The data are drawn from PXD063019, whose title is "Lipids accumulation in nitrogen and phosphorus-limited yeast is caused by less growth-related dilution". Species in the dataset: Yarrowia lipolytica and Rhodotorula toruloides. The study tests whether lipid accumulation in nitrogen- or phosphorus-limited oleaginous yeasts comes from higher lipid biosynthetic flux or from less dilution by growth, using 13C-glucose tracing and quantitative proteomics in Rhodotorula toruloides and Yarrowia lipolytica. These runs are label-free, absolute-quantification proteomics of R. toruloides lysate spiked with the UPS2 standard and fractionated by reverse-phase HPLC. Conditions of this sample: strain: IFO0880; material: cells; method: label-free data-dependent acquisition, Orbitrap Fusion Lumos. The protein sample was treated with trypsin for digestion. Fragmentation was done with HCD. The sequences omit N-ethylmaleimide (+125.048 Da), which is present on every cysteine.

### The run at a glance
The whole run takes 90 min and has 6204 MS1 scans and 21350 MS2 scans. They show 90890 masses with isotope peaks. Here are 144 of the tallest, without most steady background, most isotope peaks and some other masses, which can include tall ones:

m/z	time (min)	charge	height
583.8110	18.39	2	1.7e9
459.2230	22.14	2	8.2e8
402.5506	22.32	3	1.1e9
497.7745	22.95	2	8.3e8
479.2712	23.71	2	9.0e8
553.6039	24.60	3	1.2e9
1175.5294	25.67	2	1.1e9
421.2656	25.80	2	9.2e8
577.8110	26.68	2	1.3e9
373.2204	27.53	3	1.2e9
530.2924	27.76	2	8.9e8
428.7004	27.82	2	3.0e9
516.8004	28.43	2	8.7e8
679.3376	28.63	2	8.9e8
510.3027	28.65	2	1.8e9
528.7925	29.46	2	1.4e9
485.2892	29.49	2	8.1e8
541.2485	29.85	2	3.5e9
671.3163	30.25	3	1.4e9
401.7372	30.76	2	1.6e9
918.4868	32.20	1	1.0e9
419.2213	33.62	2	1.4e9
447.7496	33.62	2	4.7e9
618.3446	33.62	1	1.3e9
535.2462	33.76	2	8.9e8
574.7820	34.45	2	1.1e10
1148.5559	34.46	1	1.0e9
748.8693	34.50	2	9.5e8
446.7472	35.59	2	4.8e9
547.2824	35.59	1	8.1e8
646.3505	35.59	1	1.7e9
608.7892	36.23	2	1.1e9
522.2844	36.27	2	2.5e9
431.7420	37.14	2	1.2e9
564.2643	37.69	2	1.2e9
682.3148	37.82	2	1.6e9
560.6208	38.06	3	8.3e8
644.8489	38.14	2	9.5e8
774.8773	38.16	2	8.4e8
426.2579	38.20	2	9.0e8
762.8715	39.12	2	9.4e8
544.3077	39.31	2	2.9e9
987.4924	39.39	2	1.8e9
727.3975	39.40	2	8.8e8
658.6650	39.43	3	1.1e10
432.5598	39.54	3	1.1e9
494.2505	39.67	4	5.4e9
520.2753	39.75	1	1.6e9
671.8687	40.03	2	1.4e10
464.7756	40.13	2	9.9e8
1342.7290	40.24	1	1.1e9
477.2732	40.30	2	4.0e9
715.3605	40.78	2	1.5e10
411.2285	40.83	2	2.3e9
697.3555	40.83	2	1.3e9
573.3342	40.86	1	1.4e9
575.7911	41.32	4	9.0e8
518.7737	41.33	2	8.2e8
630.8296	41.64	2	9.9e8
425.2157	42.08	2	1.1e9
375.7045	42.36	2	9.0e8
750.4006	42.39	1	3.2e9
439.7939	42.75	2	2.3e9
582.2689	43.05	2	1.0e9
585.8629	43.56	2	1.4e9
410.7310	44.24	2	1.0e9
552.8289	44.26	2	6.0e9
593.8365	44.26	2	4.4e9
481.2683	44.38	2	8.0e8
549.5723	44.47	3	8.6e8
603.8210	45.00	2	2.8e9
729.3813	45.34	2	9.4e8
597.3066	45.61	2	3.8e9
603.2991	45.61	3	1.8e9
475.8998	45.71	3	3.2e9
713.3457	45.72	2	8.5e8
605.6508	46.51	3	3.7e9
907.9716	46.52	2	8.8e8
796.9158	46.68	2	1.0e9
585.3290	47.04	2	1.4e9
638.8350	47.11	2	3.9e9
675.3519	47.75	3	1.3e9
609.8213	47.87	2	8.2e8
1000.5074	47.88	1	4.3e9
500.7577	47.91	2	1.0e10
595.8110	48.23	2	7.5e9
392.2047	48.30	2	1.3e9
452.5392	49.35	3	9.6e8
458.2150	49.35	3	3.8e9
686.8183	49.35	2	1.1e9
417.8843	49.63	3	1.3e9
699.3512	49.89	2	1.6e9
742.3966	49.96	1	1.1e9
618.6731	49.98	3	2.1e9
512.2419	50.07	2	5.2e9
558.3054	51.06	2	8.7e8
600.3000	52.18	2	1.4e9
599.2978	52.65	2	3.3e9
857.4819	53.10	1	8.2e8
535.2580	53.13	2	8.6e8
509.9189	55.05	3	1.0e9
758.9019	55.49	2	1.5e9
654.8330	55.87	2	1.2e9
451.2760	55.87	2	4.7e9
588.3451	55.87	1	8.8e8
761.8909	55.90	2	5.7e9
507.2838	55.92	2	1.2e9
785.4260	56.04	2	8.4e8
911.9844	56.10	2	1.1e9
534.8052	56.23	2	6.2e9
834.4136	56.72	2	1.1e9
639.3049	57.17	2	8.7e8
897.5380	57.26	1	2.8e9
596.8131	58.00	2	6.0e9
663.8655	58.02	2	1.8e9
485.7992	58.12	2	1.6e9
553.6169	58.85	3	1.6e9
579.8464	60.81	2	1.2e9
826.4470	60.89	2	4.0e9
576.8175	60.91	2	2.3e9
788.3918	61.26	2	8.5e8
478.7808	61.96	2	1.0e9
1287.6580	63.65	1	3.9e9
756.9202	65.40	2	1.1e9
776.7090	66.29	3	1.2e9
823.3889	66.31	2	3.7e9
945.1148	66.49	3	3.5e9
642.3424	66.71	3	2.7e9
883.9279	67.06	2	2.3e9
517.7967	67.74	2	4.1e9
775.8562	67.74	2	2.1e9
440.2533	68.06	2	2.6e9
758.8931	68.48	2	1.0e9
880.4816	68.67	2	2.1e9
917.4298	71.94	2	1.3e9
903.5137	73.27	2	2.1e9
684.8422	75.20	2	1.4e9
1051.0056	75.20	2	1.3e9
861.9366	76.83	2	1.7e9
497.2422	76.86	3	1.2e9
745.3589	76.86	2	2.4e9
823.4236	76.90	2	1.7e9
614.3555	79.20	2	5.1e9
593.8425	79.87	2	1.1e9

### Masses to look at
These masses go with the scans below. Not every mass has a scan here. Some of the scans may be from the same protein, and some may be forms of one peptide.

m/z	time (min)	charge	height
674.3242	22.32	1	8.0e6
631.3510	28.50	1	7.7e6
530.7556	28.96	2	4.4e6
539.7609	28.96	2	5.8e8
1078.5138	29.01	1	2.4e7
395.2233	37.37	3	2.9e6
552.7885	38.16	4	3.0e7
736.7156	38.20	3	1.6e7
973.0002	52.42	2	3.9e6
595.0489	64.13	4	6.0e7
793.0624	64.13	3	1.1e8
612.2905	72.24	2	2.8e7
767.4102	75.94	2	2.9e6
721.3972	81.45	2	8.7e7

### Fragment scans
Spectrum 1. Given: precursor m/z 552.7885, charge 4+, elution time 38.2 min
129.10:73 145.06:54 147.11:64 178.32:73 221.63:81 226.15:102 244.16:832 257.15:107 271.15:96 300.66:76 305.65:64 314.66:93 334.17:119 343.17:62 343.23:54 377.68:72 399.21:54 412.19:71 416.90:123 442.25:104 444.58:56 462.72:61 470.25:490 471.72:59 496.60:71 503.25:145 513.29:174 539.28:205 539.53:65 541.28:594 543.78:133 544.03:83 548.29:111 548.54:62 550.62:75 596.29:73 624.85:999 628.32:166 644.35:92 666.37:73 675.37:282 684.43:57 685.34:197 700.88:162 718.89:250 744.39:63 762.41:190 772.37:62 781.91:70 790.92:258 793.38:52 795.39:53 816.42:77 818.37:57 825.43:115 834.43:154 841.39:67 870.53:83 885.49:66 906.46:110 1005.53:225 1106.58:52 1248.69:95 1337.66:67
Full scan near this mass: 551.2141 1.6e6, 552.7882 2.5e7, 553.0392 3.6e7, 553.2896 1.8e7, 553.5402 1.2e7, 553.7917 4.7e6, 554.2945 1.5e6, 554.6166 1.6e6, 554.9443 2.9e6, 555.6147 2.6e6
Fragment matches: y(1) (147.11), y(2) (244.16), y(3) (343.23), y(6) (684.43), y(8) (870.53), y(12) (1248.69), y(12)++ (624.85), y(12)+++ (416.90), y(13)++ (675.37), y(14)++ (718.89), y(15)++ (762.41), y(16)++ (790.92), y(17)++ (834.43), b(5) (399.21), b(6) (470.25), b(7) (541.28), b(7)++ (271.15), b(8) (628.32), b(8)++ (314.66), b(9) (685.34), b(9)++ (343.17), b(10) (772.37), y(1)-H2O (129.10), y(2)-H2O (226.15), y(13)-H2O++ (666.37), y(16)-H2O++ (781.91), y(17)-H2O++ (825.43), b(8)-H2O++ (305.65), b(9)-H2O++ (334.17), b(10)-H2O++ (377.68), b(11)-H2O (841.39), b(12)-H2O++ (471.72), b(19)-H2O++ (818.37), a(6) (442.25), a(7) (513.29), prec-H2O++++ (548.29), int. SG (145.06), prec-H2O++++ 13C (548.54)
Candidate: GRGAGAASGSSTPSGHSVEVLVPK [99%]
Protein: K Homology domain-containing protein (AAT19DRAFT_13109, A0A2T0ADL2)

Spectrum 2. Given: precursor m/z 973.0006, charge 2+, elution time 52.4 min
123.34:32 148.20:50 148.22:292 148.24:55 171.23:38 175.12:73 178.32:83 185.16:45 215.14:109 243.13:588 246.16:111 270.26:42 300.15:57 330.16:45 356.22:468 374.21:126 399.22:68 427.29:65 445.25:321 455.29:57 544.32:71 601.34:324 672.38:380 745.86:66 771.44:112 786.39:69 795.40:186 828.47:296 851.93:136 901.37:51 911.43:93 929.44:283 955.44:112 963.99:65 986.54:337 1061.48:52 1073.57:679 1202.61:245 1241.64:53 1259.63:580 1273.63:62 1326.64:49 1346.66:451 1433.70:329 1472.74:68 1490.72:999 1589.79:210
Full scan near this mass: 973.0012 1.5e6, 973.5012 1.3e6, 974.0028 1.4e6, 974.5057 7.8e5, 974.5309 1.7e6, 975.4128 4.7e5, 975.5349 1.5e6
Fragment matches: y(1) (175.12), y(2) (246.16), y(3) (374.21), y(4) (445.25), y(5) (544.32), y(6) (601.34), y(7) (672.38), y(8) (771.44), y(9) (828.47), y(11) (986.54), y(12) (1073.57), y(13) (1202.61), y(14) (1259.63), y(15) (1346.66), y(16) (1433.70), y(17) (1490.72), y(17)++ (745.86), y(18) (1589.79), y(18)++ (795.40), y(19)++ (851.93), b(2) (243.13), b(3) (356.22), b(4) (455.29), b(14) (1273.63), y(18)-H2O++ (786.39), b(15)-H2O (1326.64), a(2) (215.14), a(4) (427.29), prec-H2O++ (963.99), int. EIVG (399.22)
Candidate: LEIVGSSGESGTGVAGVAQAR [99%]
Protein: K Homology domain-containing protein (AAT19DRAFT_13109, A0A2T0ADL2)

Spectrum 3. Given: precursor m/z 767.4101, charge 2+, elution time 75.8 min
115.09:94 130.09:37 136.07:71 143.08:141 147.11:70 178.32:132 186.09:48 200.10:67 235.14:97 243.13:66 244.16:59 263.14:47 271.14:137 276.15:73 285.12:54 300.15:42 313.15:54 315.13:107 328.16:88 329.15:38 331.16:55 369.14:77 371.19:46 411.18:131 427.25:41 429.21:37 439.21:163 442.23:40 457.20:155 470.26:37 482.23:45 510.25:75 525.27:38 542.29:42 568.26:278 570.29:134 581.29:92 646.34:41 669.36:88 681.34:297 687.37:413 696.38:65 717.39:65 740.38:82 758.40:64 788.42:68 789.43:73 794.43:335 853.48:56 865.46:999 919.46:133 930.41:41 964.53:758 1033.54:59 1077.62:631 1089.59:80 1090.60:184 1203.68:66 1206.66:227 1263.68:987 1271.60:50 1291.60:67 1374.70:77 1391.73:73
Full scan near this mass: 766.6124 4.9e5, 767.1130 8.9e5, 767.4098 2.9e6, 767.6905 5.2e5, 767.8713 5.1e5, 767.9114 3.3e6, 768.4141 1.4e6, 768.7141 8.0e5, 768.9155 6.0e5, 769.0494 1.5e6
Fragment matches: y(1) (147.11), y(2) (276.15), y(3) (439.21), y(4) (568.26), y(5) (681.34), y(6) (794.43), y(7) (865.46), y(8) (964.53), y(9) (1077.62), y(10) (1206.66), y(11) (1263.68), y(12) (1391.73), y(12)++ (696.38), b(2) (143.08), b(3) (271.14), b(4) (328.16), b(5) (457.20), b(6) (570.29), b(7) (669.36), b(8) (740.38), b(9) (853.48), y(1)-NH3 (130.09), y(12)-NH3 (1374.70), y(12)-H2O++ (687.37), a(2) (115.09), a(5) (429.21), a(6) (542.29), prec-H2O++ (758.40), int. QG (186.09), int. AQ (200.10), int. EL (243.13), int. GEL (300.15), int. QGE (315.13), int. ALIE (427.25), imm(Y) (136.07)
Candidate: AAQGELVALIEYEK [99%]
Protein: K Homology domain-containing protein (AAT19DRAFT_13109, A0A2T0ADL2)

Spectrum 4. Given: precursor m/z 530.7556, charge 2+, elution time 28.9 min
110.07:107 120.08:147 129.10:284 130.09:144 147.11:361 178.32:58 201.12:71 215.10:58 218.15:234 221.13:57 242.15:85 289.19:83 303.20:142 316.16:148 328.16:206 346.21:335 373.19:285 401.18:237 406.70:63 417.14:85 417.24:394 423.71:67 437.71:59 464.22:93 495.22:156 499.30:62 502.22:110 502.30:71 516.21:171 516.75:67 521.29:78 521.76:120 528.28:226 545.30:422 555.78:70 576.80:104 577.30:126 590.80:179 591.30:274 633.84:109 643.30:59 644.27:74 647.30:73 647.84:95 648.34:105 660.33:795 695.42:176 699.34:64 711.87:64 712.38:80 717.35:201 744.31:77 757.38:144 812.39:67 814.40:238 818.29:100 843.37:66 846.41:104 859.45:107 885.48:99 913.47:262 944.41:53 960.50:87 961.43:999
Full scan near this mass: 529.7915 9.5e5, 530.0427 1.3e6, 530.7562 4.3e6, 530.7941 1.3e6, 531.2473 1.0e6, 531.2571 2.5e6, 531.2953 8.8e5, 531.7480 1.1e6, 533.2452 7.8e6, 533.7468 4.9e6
Fragment matches: y(1) (147.11), y(2) (218.15), y(3) (289.19), y(4) (346.21), y(5) (417.24), y(6) (545.30), y(8) (699.34), y(9) (846.41), y(9)++ (423.71), y(10) (961.43), b(2) (215.10), b(5) (516.21), b(6) (644.27), b(9) (843.37), y(1)-H2O (129.10), y(1)-NH3 (130.09), y(2)-NH3 (201.12), y(6)-NH3 (528.28), y(10)-NH3 (944.41), b(4)-H2O (401.18), int. DFGD[Dehydrated] (417.14), imm(F) (120.08)
Candidate: VDFGD[Dehydrated]QAGAAK [15%]; VD[Dehydrated]FGDQAGAAK [10%]
The peaks do not settle the modification site.
Protein: K Homology domain-containing protein (AAT19DRAFT_13109, A0A2T0ADL2), if the peptide is right

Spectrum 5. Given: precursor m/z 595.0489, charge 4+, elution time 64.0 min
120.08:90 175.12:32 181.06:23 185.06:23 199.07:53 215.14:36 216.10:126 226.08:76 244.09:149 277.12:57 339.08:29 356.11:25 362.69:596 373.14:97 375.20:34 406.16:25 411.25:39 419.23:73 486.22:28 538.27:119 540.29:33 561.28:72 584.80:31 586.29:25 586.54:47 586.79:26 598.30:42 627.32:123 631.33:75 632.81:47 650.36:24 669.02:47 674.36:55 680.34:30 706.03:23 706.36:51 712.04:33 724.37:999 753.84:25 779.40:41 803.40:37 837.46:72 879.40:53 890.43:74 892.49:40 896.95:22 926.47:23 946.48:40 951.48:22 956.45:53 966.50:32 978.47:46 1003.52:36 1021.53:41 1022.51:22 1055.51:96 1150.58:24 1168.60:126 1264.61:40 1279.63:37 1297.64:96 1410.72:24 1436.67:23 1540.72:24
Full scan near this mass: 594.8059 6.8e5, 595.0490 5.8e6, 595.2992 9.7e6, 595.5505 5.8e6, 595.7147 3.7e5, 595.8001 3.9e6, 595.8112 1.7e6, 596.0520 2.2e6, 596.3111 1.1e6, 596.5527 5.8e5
Fragment matches: y(1) (175.12), y(3) (411.25), y(4) (540.29), y(5) (627.32), y(6) (724.37), y(6)++ (362.69), y(7) (837.46), y(7)++ (419.23), y(8) (966.50), y(15)++ (896.95), y(15)+++ (598.30), y(16)++ (946.48), y(16)+++ (631.33), y(17)+++ (669.02), y(18)+++ (712.04), b(2) (244.09), b(3) (373.14), b(4) (486.22), b(11) (1264.61), b(11)++ (632.81), b(13) (1540.72), b(2)-H2O (226.08), b(3)-NH3 (356.11), a(2) (216.10), int. EF (277.12), int. EFE (406.16), imm(F) (120.08)
Candidate: NEEIVNSHVIEFEIPSEHVR [99%]
Protein: K Homology domain-containing protein (AAT19DRAFT_13109, A0A2T0ADL2)

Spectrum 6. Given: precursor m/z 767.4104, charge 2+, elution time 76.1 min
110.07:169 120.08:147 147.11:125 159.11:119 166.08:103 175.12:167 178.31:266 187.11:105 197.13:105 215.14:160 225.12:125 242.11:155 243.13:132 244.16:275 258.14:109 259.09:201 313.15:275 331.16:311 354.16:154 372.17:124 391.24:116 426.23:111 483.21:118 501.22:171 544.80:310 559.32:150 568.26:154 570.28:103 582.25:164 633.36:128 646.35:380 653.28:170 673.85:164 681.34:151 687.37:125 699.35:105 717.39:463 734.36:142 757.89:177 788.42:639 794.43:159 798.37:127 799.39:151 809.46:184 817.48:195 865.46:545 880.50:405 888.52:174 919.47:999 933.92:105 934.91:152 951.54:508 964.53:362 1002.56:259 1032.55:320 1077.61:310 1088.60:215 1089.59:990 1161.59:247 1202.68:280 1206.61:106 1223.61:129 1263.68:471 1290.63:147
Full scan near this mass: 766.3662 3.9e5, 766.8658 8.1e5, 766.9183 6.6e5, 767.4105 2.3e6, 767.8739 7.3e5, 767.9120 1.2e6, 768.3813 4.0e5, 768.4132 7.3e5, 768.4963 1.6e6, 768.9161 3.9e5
The same precursor as scan 3 and at about the same time. Recurring here: scan 3's y(1), y(4), y(5), y(6), y(7), y(8), y(9) and y(11).
Fragment matches: y(1) (147.11), y(4) (568.26), y(5) (681.34), y(6) (794.43), y(7) (865.46), y(8) (964.53), y(9) (1077.61), y(11) (1263.68), b(6) (570.28), y(2)-H2O (258.14), y(12)-H2O++ (687.37)
Candidate: AAQGELVALIEYEK [99%]
Protein: K Homology domain-containing protein (AAT19DRAFT_13109, A0A2T0ADL2)

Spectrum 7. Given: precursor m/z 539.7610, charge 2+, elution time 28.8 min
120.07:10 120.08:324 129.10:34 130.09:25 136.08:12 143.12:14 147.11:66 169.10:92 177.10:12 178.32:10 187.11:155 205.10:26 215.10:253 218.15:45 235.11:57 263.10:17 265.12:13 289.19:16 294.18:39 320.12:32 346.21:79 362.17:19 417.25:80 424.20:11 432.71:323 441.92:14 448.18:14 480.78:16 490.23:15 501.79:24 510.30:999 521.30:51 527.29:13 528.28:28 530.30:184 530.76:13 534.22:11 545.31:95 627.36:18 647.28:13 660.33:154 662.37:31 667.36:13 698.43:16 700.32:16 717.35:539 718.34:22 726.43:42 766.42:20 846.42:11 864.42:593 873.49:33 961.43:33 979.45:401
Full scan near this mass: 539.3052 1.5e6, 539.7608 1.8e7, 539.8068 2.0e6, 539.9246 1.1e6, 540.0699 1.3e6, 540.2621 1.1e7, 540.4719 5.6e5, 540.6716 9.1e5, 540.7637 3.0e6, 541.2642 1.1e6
Fragment matches: y(1) (147.11), y(2) (218.15), y(3) (289.19), y(4) (346.21), y(5) (417.25), y(6) (545.31), y(7) (660.33), y(8) (717.35), y(9) (864.42), y(9)++ (432.71), y(10) (979.45), y(10)++ (490.23), b(2) (215.10), b(3) (362.17), b(5) (534.22), y(1)-H2O (129.10), y(1)-NH3 (130.09), y(6)-NH3 (528.28), y(8)-NH3 (700.32), y(9)-NH3++ (424.20), y(10)-H2O (961.43), a(2) (187.11), prec-H2O++ (530.76), int. FG-CO (177.10), int. FG (205.10), int. DF-CO (235.11), int. DF (263.10), int. DFG (320.12), int. FGDQ (448.18), imm(F) (120.08)
Candidate: VDFGDQAGAAK [99%]
Protein: K Homology domain-containing protein (AAT19DRAFT_13109, A0A2T0ADL2)

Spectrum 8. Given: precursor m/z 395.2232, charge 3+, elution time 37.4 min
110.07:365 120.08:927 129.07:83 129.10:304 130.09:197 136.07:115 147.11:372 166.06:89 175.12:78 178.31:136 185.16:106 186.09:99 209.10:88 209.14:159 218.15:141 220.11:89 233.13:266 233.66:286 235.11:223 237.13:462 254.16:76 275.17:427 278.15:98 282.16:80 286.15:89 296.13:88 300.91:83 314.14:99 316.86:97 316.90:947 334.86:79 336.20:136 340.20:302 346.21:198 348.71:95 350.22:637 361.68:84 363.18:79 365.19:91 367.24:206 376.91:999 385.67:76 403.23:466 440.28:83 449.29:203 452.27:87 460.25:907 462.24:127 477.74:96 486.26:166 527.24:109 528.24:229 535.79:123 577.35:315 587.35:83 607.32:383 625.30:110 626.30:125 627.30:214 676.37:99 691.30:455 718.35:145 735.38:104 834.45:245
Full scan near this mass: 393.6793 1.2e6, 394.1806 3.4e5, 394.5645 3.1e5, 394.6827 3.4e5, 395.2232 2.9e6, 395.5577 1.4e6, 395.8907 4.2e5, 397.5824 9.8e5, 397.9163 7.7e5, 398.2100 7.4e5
Fragment matches: y(1) (147.11), y(2) (218.15), y(3) (275.17), y(4) (346.21), y(5) (403.23), y(6) (460.25), y(7) (607.32), y(8) (735.38), y(9) (834.45), y(10)++ (486.26), y(11)++ (535.79), b(3) (350.22), b(4) (449.29), b(5) (577.35), y(1)-H2O (129.10), y(1)-NH3 (130.09), y(8)-NH3 (718.35), y(10)-NH3++ (477.74), a(2) (185.16), int. GA (129.07), int. GGA (186.09), int. VH-CO (209.14), int. VH (237.13), int. VHV (336.20), int. HVQ (365.19), imm(H) (110.07), imm(F) (120.08)
Candidate: LVHVQFGGAGAK [99%]
Protein: K Homology domain-containing protein (AAT19DRAFT_13109, A0A2T0ADL2)

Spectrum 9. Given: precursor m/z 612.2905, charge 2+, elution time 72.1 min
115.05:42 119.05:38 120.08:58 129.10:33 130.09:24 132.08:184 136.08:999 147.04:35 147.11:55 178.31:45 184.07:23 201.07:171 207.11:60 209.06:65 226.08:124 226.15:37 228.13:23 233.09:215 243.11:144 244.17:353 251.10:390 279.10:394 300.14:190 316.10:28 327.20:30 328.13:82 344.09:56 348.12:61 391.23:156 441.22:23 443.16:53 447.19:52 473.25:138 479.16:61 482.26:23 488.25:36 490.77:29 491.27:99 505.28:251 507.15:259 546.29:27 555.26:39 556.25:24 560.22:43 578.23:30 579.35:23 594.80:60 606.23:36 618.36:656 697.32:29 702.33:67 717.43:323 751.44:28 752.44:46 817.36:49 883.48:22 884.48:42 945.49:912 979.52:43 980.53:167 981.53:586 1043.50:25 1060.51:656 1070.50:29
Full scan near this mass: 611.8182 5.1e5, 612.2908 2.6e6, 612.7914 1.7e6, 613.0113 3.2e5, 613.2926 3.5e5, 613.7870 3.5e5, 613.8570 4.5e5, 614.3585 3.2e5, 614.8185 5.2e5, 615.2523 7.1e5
Fragment matches: y(1) (147.11), y(2) (244.17), y(3) (391.23), y(4) (505.28), y(5) (618.36), y(6) (717.43), y(7) (945.49), y(7)++ (473.25), y(8) (1060.51), b(2) (279.10), b(3) (507.15), b(4) (606.23), y(1)-H2O (129.10), y(1)-NH3 (130.09), y(2)-H2O (226.15), y(4)-NH3 (488.25), y(8)-NH3 (1043.50), a(2) (251.10), a(3) (479.16), a(4) (578.23), int. IN (228.13), int. CV-CO (300.14), int. DC-CO (316.10), int. VIN (327.20), int. CV (328.13), int. DC (344.09), int. CVI (441.22), int. DCV (443.16), int. CVIN (555.26), int. DCVI (556.25), imm(F) (120.08), imm(Y) (136.08)
Candidate: YDCVINFPK [99%]
Protein: K Homology domain-containing protein (AAT19DRAFT_13109, A0A2T0ADL2)

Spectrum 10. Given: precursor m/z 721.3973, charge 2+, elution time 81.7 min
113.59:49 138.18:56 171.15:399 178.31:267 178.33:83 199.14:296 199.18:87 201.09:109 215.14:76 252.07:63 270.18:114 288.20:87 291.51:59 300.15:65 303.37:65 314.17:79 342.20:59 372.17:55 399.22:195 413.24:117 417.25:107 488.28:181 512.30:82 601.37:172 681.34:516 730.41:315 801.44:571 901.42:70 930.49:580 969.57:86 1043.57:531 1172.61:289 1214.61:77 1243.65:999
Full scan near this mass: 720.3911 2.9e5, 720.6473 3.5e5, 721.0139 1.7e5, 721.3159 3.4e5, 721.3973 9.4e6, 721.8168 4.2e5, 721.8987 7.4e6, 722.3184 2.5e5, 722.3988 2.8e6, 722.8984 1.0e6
Fragment matches: y(2) (288.20), y(3) (417.25), y(4) (488.28), y(5) (601.37), y(6) (730.41), y(7) (801.44), y(8) (930.49), y(9) (1043.57), y(10) (1172.61), y(11) (1243.65), b(2) (199.14), b(3) (270.18), b(4) (399.22), b(5) (512.30), a(2) (171.15), int. AE (201.09), int. VAE (300.15), int. AEL (314.17), int. ELE (372.17), int. VAEL (413.24)
Candidate: VVAELEAELAELR [99%]
Protein: K Homology domain-containing protein (AAT19DRAFT_13109, A0A2T0ADL2)

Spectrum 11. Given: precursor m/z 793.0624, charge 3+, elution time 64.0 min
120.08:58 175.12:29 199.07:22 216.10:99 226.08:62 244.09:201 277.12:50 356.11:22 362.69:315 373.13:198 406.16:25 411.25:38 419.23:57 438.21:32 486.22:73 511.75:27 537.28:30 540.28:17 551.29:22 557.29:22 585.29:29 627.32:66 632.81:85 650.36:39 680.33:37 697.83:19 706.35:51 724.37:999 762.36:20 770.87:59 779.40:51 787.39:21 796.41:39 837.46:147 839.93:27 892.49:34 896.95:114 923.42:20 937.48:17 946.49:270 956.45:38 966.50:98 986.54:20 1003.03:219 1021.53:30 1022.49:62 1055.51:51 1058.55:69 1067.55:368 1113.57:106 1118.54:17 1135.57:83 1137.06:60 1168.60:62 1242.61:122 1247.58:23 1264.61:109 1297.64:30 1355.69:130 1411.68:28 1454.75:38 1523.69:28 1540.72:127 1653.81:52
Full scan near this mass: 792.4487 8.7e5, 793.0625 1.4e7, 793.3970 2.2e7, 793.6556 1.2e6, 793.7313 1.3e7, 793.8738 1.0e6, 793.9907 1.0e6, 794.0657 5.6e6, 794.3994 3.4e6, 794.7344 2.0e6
Same neutral mass as scan 5, at another charge and at about the same time. The peaks in common include that scan's y(5), y(6), y(6)++, y(7), y(7)++, y(8), y(15)++ and y(16)++.
Fragment matches: y(1) (175.12), y(3) (411.25), y(4) (540.28), y(5) (627.32), y(6) (724.37), y(6)++ (362.69), y(7) (837.46), y(7)++ (419.23), y(8) (966.50), y(9) (1113.57), y(9)++ (557.29), y(10) (1242.61), y(11) (1355.69), y(12) (1454.75), y(13)++ (796.41), y(14)++ (839.93), y(15)++ (896.95), y(16)++ (946.49), y(17)++ (1003.03), y(18)++ (1067.55), b(2) (244.09), b(3) (373.13), b(4) (486.22), b(5) (585.29), b(8) (923.42), b(9) (1022.49), b(9)++ (511.75), b(10) (1135.57), b(11) (1264.61), b(11)++ (632.81), b(12) (1411.68), b(12)++ (706.35), b(13) (1540.72), b(13)++ (770.87), b(14) (1653.81), y(16)-H2O++ (937.48), y(18)-H2O++ (1058.55), b(2)-H2O (226.08), b(3)-NH3 (356.11), b(10)-NH3 (1118.54), b(11)-NH3 (1247.58), b(12)-NH3++ (697.83), b(13)-NH3 (1523.69), b(13)-NH3++ (762.36), a(2) (216.10), prec-NH3+++ (787.39), int. EF (277.12), int. EFE (406.16), int. VNSH (438.21), imm(F) (120.08)
Candidate: NEEIVNSHVIEFEIPSEHVR [99%]
Protein: K Homology domain-containing protein (AAT19DRAFT_13109, A0A2T0ADL2)

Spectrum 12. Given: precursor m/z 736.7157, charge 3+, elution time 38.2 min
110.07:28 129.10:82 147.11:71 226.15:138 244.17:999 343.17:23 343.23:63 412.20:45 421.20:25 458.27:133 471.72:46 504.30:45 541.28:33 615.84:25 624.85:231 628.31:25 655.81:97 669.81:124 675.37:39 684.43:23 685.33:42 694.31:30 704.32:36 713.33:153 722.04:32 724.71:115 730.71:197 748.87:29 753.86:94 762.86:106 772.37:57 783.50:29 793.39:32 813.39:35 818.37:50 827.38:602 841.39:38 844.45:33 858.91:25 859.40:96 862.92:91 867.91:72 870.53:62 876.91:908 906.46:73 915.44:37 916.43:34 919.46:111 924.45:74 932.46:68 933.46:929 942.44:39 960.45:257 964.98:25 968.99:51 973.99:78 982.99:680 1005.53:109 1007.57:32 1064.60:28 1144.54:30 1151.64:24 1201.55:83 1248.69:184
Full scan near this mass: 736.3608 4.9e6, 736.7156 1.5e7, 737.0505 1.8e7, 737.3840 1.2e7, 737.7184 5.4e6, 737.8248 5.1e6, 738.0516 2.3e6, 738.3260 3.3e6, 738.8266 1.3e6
Same neutral mass as scan 1, in a different charge state and at about the same time. Shared peaks include scan 1's y(1), y(2), y(3), y(6), y(8), y(12), y(12)++ and y(13)++.
Fragment matches: y(1) (147.11), y(2) (244.17), y(3) (343.23), y(6) (684.43), y(7) (783.50), y(8) (870.53), y(9)++ (504.30), y(10) (1064.60), y(11) (1151.64), y(12) (1248.69), y(12)++ (624.85), y(13)++ (675.37), b(7) (541.28), b(8) (628.31), b(9) (685.33), b(9)++ (343.17), b(10) (772.37), b(11) (859.40), b(12) (960.45), b(14) (1144.54), b(15) (1201.55), b(16)++ (669.81), b(17)++ (713.33), b(18)++ (762.86), b(19)++ (827.38), b(20)++ (876.91), b(21)++ (933.46), b(22)++ (982.99), y(1)-H2O (129.10), y(2)-H2O (226.15), y(12)-H2O++ (615.84), b(11)-H2O (841.39), b(11)-H2O++ (421.20), b(12)-H2O (942.44), b(12)-H2O++ (471.72), b(17)-H2O++ (704.32), b(18)-H2O++ (753.86), b(19)-H2O++ (818.37), b(20)-H2O++ (867.91), b(21)-H2O++ (924.45), b(22)-H2O++ (973.99), a(12) (932.46), prec-H2O+++ (730.71), imm(H) (110.07)
Candidate: GRGAGAASGSSTPSGHSVEVLVPK [99%]
Protein: K Homology domain-containing protein (AAT19DRAFT_13109, A0A2T0ADL2)

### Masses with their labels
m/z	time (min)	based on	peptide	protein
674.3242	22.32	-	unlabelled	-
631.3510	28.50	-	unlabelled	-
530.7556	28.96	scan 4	VDFGD[Dehydrated]QAGAAK (only a guess)	K Homology domain-containing protein (A0A2T0ADL2), if the peptide is right
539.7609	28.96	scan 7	VDFGDQAGAAK	K Homology domain-containing protein (A0A2T0ADL2)
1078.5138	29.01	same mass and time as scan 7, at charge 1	VDFGDQAGAAK	K Homology domain-containing protein (A0A2T0ADL2)
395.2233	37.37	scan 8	LVHVQFGGAGAK	K Homology domain-containing protein (A0A2T0ADL2)
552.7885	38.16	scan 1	GRGAGAASGSSTPSGHSVEVLVPK	K Homology domain-containing protein (A0A2T0ADL2)
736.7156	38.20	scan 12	GRGAGAASGSSTPSGHSVEVLVPK	K Homology domain-containing protein (A0A2T0ADL2)
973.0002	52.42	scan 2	LEIVGSSGESGTGVAGVAQAR	K Homology domain-containing protein (A0A2T0ADL2)
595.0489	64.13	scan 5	NEEIVNSHVIEFEIPSEHVR	K Homology domain-containing protein (A0A2T0ADL2)
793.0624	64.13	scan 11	NEEIVNSHVIEFEIPSEHVR	K Homology domain-containing protein (A0A2T0ADL2)
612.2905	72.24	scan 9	YDCVINFPK	K Homology domain-containing protein (A0A2T0ADL2)
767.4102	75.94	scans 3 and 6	AAQGELVALIEYEK	K Homology domain-containing protein (A0A2T0ADL2)
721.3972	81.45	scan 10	VVAELEAELAELR	K Homology domain-containing protein (A0A2T0ADL2)

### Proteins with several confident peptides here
- Scans 1, 2, 3, 5, 6, 7, 8, 9, 10, 11 and 12: 8 peptides of K Homology domain-containing protein (AAT19DRAFT_13109, A0A2T0ADL2). These scans cover residues 402-414, 545-565, 691-702, 731-750, 771-781, 845-853, 884-897 and 1140-1163 of its 1363 residues. Scan 4 may belong here too.